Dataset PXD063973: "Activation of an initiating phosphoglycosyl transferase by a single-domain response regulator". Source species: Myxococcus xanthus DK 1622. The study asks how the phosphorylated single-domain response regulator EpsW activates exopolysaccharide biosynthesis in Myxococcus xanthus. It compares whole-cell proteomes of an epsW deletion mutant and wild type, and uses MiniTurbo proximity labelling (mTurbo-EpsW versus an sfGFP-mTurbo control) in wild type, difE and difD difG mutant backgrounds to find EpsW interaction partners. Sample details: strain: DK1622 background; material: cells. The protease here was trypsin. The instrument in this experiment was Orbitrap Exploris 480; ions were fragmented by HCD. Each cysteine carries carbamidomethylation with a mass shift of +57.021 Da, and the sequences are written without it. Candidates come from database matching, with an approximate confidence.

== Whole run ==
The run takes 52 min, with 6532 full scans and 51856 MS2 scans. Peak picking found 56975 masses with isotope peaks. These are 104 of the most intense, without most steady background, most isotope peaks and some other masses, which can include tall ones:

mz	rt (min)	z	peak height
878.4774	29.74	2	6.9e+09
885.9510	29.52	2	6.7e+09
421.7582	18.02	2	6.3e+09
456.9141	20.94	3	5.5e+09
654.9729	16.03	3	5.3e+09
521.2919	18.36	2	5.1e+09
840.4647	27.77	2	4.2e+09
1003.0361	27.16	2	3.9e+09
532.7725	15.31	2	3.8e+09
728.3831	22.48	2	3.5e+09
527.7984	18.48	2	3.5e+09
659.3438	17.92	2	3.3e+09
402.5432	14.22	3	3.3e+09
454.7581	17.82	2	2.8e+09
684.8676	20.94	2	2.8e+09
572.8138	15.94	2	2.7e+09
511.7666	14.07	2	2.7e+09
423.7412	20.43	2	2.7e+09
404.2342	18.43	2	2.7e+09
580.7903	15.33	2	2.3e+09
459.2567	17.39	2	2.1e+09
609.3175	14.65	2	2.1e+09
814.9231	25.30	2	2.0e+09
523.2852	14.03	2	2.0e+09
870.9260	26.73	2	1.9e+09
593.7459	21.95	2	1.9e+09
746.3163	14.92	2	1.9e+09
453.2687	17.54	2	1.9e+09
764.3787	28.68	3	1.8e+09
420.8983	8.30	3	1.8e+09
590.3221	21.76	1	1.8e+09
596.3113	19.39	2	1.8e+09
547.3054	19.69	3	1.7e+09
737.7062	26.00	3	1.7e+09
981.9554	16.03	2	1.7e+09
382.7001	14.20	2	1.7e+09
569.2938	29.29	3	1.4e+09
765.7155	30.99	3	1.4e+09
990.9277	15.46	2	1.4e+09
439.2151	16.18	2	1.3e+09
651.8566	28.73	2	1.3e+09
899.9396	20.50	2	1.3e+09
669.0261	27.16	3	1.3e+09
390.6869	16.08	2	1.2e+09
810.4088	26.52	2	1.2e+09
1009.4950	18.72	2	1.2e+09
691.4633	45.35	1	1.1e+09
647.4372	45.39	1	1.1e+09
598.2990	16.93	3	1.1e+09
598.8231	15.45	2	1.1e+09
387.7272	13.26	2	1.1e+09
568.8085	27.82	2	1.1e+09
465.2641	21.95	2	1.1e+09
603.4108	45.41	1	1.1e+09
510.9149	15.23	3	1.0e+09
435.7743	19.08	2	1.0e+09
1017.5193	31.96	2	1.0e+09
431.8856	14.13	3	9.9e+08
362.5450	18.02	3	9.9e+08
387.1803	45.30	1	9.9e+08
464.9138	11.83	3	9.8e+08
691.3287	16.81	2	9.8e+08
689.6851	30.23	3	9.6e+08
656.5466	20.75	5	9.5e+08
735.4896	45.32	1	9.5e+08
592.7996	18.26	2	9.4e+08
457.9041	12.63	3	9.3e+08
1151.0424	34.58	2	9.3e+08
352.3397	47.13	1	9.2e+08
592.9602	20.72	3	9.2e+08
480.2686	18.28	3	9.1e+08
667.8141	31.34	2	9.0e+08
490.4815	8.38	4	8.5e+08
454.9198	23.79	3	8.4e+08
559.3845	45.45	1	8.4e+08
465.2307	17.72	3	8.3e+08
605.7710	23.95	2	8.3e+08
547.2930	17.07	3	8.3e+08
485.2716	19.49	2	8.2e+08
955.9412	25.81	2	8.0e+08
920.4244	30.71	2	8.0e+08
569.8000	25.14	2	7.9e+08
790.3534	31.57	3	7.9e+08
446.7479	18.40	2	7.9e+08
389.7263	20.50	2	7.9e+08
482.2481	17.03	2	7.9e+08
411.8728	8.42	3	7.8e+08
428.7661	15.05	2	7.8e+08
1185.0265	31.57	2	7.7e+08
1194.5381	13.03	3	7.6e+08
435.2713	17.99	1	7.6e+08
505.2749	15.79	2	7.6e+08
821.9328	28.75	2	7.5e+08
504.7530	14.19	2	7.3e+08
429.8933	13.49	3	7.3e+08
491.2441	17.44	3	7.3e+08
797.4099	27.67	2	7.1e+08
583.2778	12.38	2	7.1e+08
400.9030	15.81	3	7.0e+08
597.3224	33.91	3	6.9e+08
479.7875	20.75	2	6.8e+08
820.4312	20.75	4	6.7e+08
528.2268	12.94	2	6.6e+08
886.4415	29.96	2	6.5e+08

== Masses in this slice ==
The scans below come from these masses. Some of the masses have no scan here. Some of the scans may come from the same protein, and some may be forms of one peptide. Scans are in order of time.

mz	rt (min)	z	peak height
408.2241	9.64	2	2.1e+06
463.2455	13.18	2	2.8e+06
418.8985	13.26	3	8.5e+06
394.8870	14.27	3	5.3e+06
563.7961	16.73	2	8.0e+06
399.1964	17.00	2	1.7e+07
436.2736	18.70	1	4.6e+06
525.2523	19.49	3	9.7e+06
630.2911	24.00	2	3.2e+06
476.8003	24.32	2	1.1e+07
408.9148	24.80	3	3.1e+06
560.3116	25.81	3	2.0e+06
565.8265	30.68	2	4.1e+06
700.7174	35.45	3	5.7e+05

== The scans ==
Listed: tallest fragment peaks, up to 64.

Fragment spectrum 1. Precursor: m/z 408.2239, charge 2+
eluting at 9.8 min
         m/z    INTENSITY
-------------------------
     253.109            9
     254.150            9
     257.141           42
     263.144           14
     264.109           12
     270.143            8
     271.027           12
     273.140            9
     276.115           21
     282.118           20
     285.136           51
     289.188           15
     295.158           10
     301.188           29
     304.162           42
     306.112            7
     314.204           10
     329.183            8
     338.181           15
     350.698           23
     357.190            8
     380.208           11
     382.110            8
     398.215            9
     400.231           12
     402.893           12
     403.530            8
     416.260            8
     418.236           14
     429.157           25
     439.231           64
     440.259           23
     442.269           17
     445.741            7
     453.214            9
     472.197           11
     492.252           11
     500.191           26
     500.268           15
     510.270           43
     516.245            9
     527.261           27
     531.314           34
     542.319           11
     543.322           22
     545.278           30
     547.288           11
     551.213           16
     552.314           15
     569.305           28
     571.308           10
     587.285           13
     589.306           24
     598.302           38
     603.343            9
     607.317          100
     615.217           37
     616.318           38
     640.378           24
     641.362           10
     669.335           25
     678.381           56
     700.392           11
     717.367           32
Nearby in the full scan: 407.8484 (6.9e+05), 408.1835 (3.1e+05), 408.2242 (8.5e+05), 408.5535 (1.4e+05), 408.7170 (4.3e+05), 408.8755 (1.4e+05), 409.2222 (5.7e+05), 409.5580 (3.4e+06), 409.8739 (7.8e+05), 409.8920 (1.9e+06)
Top hit: HFIEAAK
Confidence in the match: high
Source protein: D-lysine 5,6-aminomutase, beta subunit (kamE, Q1D464)
Assignments:
a2: 257.14
b2: 285.14
y3: 289.19
b3-H2O: 380.21
b3: 398.22
y4: 418.24
b4: 527.26
y5: 531.31
b5: 598.30
b6: 669.34
y6: 678.38
Apparently also in the isolation window: GHSM(ox)ADPATYR/3 at m/z 407.85, with b3 282.12, y2 338.18, b4 429.16, y3 439.23, b5 500.19, y4 510.27, y5 607.32, b6 615.22

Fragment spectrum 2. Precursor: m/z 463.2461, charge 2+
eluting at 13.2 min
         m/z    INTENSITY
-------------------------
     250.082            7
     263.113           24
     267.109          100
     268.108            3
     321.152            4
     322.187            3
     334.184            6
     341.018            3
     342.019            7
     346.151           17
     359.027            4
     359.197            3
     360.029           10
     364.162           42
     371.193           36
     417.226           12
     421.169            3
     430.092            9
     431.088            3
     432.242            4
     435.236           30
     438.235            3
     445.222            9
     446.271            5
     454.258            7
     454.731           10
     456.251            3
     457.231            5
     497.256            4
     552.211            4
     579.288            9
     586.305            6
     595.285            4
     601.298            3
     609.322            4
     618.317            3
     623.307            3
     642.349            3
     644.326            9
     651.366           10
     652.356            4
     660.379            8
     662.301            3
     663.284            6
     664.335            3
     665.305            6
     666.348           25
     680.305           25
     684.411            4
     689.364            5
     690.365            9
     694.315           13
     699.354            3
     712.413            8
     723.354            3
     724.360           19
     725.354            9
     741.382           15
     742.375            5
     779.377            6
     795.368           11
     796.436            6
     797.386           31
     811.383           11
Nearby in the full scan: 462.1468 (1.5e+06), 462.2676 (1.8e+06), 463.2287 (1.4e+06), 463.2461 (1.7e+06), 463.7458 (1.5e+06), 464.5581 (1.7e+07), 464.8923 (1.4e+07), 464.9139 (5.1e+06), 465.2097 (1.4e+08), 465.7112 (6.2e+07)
Top hit: KMGFTDVK
Confidence in the match: high
Source protein: D-lysine 5,6-aminomutase, beta subunit (kamE, Q1D464)
Assignments:
y4-NH3: 445.22
parent-NH3 2+: 454.73
y5: 609.32
b6-H2O: 662.30
b6-NH3: 663.28
y6: 666.35
b6: 680.31
b7: 779.38
y7: 797.39

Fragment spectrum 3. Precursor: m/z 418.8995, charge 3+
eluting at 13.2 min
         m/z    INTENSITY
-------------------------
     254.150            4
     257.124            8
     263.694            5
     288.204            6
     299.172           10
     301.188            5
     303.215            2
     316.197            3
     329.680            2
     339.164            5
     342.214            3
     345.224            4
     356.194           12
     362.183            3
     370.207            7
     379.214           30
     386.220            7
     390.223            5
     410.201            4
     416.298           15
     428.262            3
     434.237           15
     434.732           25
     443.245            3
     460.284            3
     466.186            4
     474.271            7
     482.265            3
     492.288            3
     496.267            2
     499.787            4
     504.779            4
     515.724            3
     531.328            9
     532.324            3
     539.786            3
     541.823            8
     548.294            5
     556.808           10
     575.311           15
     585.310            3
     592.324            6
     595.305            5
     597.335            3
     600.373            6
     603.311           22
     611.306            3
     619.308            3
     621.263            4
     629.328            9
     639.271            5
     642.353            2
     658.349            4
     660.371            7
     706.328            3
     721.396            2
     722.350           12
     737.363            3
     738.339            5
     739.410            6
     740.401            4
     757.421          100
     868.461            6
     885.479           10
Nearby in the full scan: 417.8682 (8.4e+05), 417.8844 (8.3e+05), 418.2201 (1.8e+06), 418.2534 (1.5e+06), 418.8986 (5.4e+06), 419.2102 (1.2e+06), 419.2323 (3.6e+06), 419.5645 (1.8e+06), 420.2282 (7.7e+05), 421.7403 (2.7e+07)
Top hit: AANLQPEDLRK
Confidence in the match: high
Source protein: Aminotransferase, class II (MXAN_3748, Q1D5Z3)
Assignments:
b3: 257.12
internal ANL: 299.17
y2: 303.22
a4: 342.21
internal NLQ: 356.19
b4: 370.21
y6 2+: 379.21
y3: 416.30
y7-H2O 2+: 434.24
y7-NH3 2+: 434.73
y7 2+: 443.25
y8 2+: 499.79
y4: 531.33
y9-NH3 2+: 548.29
y9 2+: 556.81
y10 2+: 592.32
y5-H2O: 642.35
y5: 660.37
y6-H2O: 739.41
y6-NH3: 740.40
y6: 757.42
y7-NH3: 868.46
y7: 885.48

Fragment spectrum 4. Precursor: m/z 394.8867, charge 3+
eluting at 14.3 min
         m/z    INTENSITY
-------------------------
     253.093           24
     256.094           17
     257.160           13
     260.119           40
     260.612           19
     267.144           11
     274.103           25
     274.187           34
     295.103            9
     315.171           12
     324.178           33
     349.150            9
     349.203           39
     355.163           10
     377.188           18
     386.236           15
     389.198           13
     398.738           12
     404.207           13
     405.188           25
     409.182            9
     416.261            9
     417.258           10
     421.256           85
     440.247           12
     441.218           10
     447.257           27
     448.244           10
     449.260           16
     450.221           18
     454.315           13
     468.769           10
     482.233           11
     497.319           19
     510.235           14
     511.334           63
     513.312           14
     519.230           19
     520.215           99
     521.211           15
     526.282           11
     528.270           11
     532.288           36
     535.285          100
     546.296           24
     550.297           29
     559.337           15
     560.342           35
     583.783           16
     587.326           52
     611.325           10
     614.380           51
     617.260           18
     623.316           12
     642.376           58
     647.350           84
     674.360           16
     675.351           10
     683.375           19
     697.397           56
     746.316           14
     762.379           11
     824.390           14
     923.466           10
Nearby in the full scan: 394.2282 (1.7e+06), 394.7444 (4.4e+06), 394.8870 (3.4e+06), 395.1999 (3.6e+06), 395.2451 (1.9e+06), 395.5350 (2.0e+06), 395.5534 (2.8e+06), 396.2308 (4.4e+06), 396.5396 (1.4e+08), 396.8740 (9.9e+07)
Top hit: no peptide assigned

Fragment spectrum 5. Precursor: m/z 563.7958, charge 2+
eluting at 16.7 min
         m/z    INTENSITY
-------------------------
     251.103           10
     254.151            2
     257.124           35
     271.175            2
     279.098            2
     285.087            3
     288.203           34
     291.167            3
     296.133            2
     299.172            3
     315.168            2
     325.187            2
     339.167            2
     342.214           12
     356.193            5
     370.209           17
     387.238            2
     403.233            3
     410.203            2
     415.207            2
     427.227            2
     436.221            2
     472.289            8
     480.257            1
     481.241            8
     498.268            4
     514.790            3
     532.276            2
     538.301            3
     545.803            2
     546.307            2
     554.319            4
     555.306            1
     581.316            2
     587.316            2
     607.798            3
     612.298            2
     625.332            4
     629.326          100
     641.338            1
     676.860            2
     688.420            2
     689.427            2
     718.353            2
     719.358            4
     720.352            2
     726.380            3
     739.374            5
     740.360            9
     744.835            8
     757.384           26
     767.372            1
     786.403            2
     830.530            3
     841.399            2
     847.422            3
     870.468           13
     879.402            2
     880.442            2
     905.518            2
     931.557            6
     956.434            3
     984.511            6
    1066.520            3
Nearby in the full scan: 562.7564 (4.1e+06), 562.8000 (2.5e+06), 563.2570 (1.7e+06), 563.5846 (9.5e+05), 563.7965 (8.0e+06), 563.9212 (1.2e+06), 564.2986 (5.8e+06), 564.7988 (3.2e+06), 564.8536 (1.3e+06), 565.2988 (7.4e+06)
Relative to scan 3, this peptide measures about 128.10 Da lighter. The peaks in common include scan 3's b3 and b4. Shifted by that mass, divided by the ion's charge: scan 3's y3 to 288.20 (y2 here), y4 to 403.23 (y3 here), y5 to 532.28 (y4 here), y6 to 629.33 (y5 here), y6 2+ to 315.17 (y5 2+ here).
Top hit: AANLQPEDLR
Confidence in the match: high
Source protein: Aminotransferase, class II (MXAN_3748, Q1D5Z3)
Assignments:
b3: 257.12
y2-NH3: 271.18
y2: 288.20
internal ANL: 299.17
y5 2+: 315.17
a4: 342.21
internal NLQ: 356.19
b4: 370.21
y3: 403.23
y7-NH3 2+: 427.23
b5-H2O: 480.26
b5-NH3: 481.24
b5: 498.27
y4: 532.28
y5-NH3: 612.30
y5: 629.33
y6-H2O: 739.37
y6-NH3: 740.36
y6: 757.38
y7: 870.47
y8: 984.51

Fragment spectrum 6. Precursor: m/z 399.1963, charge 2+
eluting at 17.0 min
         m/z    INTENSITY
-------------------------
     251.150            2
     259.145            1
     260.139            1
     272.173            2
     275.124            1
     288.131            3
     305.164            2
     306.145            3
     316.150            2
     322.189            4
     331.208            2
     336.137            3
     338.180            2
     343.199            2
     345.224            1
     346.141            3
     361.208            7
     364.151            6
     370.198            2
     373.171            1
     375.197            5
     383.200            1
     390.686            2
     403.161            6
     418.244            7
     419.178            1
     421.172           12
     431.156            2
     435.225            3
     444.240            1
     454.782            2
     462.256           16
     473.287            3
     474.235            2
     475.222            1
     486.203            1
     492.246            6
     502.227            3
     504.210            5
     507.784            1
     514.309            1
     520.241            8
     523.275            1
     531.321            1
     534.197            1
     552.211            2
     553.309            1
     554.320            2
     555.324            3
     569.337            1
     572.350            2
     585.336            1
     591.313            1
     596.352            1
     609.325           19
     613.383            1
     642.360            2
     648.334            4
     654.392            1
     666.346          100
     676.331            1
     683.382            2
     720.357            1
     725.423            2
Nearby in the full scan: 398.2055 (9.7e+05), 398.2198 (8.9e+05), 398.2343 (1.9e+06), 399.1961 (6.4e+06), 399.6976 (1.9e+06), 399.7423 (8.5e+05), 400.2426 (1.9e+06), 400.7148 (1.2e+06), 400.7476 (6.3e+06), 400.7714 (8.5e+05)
Compared with scan 2, the neutral mass is about 128.10 Da lighter. Shared peaks include scan 2's y5 and y6. Moved by the same mass: scan 2's b6 to 552.21 (b5 here).
Top hit: MGFTDVK
Confidence in the match: high
Source protein: D-lysine 5,6-aminomutase, beta subunit (kamE, Q1D464)
Assignments:
y5 2+: 305.16
internal GFT: 306.15
internal TDV: 316.15
b3: 336.14
y3-H2O: 343.20
internal FTD-H2O: 346.14
y3: 361.21
internal FTD: 364.15
parent-NH3 2+: 390.69
b4-H2O: 419.18
internal GFTD: 421.17
y4-H2O: 444.24
y4: 462.26
b5-H2O: 534.20
b5: 552.21
y5-H2O: 591.31
y5: 609.33
y6-H2O: 648.33
y6: 666.35

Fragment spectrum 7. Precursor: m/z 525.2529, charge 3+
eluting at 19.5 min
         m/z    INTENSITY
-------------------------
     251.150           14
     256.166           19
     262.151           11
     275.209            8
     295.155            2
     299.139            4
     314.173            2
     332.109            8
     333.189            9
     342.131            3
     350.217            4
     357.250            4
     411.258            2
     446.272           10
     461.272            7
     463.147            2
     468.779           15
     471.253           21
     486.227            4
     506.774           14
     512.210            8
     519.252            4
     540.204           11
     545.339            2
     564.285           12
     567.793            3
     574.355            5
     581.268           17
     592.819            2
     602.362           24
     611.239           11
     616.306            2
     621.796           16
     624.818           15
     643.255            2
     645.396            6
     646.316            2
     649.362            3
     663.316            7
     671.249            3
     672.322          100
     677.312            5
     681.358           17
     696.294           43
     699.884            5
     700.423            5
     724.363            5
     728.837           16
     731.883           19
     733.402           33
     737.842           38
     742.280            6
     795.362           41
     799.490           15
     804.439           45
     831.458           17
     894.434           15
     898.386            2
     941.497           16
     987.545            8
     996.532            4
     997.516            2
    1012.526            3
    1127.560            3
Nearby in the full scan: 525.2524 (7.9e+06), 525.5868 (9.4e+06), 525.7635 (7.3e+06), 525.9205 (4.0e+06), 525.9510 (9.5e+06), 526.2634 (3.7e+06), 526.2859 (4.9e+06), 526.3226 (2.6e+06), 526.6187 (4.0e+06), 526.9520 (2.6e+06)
Top hit: VMTDDAHAMGVLGTR
Confidence in the match: high
Source protein: Aminotransferase, class II (MXAN_3748, Q1D5Z3)
Assignments:
internal TDD: 332.11
y3: 333.19
y4: 446.27
internal MTDD: 463.15
y9 2+: 471.25
y10 2+: 506.77
parent-H2O 3+: 519.25
y5: 545.34
y11 2+: 564.29
y6: 602.36
y12 2+: 621.80
y13-H2O 2+: 663.32
y13 2+: 672.32
y14-H2O 2+: 728.84
y7: 733.40
y14 2+: 737.84
y8: 804.44
y9: 941.50
y10: 1012.53
y11: 1127.56
Apparently also in the isolation window: ITLNM(ox)GVGEAIADKK/3 at m/z 525.95, with y2 275.21, y4 461.27, y5 574.36, y6 645.40, y8 831.46, y10 987.55

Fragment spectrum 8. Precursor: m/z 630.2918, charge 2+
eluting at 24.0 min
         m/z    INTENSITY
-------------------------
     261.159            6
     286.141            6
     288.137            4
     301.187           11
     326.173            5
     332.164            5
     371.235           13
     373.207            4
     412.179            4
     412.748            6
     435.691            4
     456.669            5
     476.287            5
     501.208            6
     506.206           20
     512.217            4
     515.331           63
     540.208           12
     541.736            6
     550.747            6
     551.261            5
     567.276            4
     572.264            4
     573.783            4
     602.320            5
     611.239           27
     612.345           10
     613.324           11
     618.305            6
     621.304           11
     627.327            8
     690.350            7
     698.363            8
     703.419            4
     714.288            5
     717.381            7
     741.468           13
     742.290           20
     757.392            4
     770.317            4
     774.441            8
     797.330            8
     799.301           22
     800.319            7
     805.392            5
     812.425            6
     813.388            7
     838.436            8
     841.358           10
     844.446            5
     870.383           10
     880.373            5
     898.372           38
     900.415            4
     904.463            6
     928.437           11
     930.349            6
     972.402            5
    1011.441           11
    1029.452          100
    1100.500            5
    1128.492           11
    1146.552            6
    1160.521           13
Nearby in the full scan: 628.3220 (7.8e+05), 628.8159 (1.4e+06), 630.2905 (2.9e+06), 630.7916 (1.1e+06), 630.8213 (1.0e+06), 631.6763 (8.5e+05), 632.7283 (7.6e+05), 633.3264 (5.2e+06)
Relative to scan 7, this peptide measures about 314.17 Da lighter. Shifted by that mass: that scan's y9 to 627.33 (y6 here), y10 to 698.36 (y7 here), y11 to 813.39 (y8 here).
Top hit: VMTDDAHAMGVL
Confidence in the match: high
Source protein: Aminotransferase, class II (MXAN_3748, Q1D5Z3)
Assignments:
internal MGV: 288.14
b3: 332.16
b8-H2O 2+: 412.18
b10-H2O 2+: 506.21
y6: 627.33
y7: 698.36
b7: 770.32
y8: 813.39
b8: 841.36
y9: 928.44
b9: 972.40
y10-H2O: 1011.44
y10: 1029.45
b11: 1128.49
y11: 1160.52

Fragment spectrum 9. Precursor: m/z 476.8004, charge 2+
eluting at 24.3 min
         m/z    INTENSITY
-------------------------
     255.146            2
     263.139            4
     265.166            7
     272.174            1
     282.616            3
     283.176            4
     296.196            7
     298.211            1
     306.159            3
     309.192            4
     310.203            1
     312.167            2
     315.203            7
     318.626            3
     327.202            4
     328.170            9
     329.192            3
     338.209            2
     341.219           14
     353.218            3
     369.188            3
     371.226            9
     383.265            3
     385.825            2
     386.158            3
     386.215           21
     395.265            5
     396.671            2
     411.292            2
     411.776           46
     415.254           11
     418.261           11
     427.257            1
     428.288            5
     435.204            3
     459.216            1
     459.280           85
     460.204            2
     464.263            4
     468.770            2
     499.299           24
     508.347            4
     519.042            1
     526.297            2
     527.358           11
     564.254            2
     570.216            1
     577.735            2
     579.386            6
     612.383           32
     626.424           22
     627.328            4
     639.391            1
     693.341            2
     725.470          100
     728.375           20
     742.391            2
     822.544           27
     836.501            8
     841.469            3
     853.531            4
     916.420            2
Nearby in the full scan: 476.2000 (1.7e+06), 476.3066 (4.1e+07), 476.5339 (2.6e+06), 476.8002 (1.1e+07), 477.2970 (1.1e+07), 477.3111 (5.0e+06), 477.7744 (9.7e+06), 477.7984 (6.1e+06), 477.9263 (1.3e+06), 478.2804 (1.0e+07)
Top hit: VQLLLGGPR
Confidence in the match: high
Source protein: D-lysine 5,6-aminomutase, beta subunit (kamE, Q1D464)
Assignments:
y2-NH3: 255.15
y2: 272.17
y3-NH3: 312.17
y3: 329.19
b3: 341.22
y4-NH3: 369.19
y4: 386.22
y5: 499.30
y6: 612.38
y7: 725.47
y8-NH3: 836.50
y8: 853.53

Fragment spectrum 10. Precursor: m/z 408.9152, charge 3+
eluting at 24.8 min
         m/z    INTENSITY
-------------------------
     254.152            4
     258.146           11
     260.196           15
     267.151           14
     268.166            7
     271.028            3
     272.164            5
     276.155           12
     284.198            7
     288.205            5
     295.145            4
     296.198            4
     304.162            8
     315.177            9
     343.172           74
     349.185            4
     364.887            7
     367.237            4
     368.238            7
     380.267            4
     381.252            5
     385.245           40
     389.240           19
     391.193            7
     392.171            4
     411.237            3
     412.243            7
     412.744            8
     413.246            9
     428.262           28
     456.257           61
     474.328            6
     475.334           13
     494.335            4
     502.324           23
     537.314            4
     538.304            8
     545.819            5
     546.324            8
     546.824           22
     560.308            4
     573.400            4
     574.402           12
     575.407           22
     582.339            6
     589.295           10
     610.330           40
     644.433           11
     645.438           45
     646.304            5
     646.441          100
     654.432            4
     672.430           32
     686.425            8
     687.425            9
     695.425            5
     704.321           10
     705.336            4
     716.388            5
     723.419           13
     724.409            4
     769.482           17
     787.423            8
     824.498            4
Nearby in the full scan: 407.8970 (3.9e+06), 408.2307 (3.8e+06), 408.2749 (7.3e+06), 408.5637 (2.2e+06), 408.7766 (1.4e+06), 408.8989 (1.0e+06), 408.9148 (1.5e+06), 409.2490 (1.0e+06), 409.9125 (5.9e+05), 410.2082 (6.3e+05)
Top hit: RGELPGLLLEK
Confidence in the match: high
Source protein: Aminotransferase, class II (MXAN_3748, Q1D5Z3)
Assignments:
y2-H2O: 258.15
internal LPG: 268.17
y2: 276.16
internal GLL: 284.20
a3: 315.18
b3: 343.17
internal LPGL: 381.25
y7 2+: 385.25
y3: 389.24
a4: 428.26
b4: 456.26
internal PGLLL: 494.34
y4: 502.32
a6: 582.34
b6: 610.33
y6: 672.43
a7: 695.43
b7: 723.42
y7: 769.48

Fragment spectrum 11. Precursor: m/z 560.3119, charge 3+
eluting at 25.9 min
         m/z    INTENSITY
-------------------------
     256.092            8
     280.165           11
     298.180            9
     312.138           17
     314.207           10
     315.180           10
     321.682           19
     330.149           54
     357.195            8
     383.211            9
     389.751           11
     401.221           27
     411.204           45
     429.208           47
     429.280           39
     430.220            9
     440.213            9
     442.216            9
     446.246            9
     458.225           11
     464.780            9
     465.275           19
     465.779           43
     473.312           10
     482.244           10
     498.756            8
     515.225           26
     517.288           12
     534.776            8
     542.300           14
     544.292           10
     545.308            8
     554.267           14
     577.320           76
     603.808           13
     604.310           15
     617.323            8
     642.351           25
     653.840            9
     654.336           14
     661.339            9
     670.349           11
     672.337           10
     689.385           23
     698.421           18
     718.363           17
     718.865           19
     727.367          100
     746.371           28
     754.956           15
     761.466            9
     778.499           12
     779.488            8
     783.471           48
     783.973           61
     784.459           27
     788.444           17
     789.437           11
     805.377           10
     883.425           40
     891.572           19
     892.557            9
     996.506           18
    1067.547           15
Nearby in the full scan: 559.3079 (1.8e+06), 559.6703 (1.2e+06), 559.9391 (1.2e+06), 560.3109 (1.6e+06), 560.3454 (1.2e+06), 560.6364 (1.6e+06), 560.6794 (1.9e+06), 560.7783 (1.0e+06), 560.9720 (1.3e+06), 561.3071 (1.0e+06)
Top hit: LLNGTLALHEELEAR
Confidence in the match: medium
Source protein: Aminotransferase, class II (MXAN_3748, Q1D5Z3), if the peptide is right
Assignments:
y7 2+: 442.22
y8 2+: 498.76
y5: 617.32
y12-NH3 2+: 661.34
y13-NH3 2+: 718.36
y13-NH3 2+ M+1: 718.87
y6: 746.37
y7: 883.43
y8: 996.51
y9: 1067.55

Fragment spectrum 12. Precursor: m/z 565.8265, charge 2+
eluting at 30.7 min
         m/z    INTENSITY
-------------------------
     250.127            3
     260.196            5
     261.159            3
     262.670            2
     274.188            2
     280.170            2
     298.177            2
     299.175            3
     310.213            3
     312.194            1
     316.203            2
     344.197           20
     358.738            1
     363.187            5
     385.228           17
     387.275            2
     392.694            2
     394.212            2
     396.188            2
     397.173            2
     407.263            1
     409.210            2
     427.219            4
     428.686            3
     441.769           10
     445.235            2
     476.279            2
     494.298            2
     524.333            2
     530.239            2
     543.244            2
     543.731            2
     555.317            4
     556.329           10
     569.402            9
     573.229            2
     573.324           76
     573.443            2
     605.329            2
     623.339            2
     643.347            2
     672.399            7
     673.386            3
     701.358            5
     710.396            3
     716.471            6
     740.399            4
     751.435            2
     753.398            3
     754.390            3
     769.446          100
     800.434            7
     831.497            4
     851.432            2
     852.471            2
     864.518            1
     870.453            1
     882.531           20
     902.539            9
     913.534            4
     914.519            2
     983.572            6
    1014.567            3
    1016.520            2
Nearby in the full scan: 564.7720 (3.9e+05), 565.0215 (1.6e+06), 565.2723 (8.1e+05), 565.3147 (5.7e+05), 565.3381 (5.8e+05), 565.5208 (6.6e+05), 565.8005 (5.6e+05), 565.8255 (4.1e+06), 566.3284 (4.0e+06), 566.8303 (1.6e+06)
Top hit: FTLPVPLSEK
Confidence in the match: high
Source protein: D-lysine 5,6-aminomutase, beta subunit (kamE, Q1D464)
Assignments:
internal PLS: 298.18
internal LPV: 310.21
internal TLP: 312.19
b3-H2O: 344.20
y3: 363.19
y7 2+: 385.23
internal LPVP: 407.26
internal PLSE: 427.22
y8 2+: 441.77
y4: 476.28
internal PVPLS: 494.30
y5-H2O: 555.32
y5: 573.32
internal PVPLSE: 623.34
y6: 672.40
y7-H2O: 751.44
y7: 769.45
y8-H2O: 864.52
y8: 882.53
y9: 983.57

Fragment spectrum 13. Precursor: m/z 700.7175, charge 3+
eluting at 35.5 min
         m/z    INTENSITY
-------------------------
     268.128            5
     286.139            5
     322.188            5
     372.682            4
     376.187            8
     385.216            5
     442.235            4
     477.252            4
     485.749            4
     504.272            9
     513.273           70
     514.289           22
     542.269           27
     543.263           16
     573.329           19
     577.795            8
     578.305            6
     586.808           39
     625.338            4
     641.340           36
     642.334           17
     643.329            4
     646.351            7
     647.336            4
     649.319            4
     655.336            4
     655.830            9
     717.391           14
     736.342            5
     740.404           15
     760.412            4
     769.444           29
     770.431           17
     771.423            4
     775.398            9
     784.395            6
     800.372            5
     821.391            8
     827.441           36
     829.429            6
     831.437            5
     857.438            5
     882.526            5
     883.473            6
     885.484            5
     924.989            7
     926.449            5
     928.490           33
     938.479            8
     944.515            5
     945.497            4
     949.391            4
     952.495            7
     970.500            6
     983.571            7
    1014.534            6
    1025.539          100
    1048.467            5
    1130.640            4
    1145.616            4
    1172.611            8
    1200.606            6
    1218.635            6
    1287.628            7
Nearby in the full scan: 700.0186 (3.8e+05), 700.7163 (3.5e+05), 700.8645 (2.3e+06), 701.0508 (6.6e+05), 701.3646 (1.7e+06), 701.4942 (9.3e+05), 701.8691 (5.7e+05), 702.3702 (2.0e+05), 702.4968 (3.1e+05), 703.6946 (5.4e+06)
Compared with scan 12, this peptide measures about 969.49 Da heavier. Recurring here: that scan's y5, y7, y8 and y9.
Top hit: RDDGVVQLSFTLPVPLSEK
Confidence in the match: fairly high
Source protein: D-lysine 5,6-aminomutase, beta subunit (kamE, Q1D464)
Assignments:
b8 2+: 442.24
b9 2+: 485.75
y5: 573.33
y7: 769.44
y14-H2O 2+: 770.43
y8: 882.53
b8: 883.47
b9-H2O: 952.50
b9: 970.50
y9: 983.57
y10: 1130.64
b11-H2O: 1200.61
b11: 1218.64
Apparently also in the isolation window: LDFPTSVVGYFR/2 at m/z 700.86, with y2 322.19, b3 376.19, y4 542.27, y5 641.34, y6 740.40, y7 827.44, y8 928.49, y9 1025.54, y10 1172.61, y11 1287.63

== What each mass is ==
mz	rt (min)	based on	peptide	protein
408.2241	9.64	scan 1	HFIEAAK	kamE
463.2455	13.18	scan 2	KMGFTDVK	kamE
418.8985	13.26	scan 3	AANLQPEDLRK	Aminotransferase, class II (Q1D5Z3)
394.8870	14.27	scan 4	unassigned	-
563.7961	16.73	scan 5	AANLQPEDLR	Aminotransferase, class II (Q1D5Z3)
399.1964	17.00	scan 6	MGFTDVK	kamE
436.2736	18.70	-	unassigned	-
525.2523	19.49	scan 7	VMTDDAHAMGVLGTR	Aminotransferase, class II (Q1D5Z3)
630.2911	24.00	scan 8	VMTDDAHAMGVL	Aminotransferase, class II (Q1D5Z3)
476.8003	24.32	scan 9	VQLLLGGPR	kamE
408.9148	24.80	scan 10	RGELPGLLLEK	Aminotransferase, class II (Q1D5Z3)
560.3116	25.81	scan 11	LLNGTLALHEELEAR (uncertain)	Aminotransferase, class II (Q1D5Z3), if the peptide is right
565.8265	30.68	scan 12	FTLPVPLSEK	kamE
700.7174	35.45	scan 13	RDDGVVQLSFTLPVPLSEK	kamE

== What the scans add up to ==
- Scans 1, 2, 6, 9, 12 and 13: 6 peptides of D-lysine 5,6-aminomutase, beta subunit (kamE, Q1D464). These scans cover residues 16-34, 45-52, 189-195 and 203-211 of its 261 residues.
- Scans 3, 5, 7, 8 and 10: 5 peptides of Aminotransferase, class II (MXAN_3748, Q1D5Z3). These scans cover residues 205-219, 465-475 and 487-497 of its 512 residues. Scan 11 may belong here too.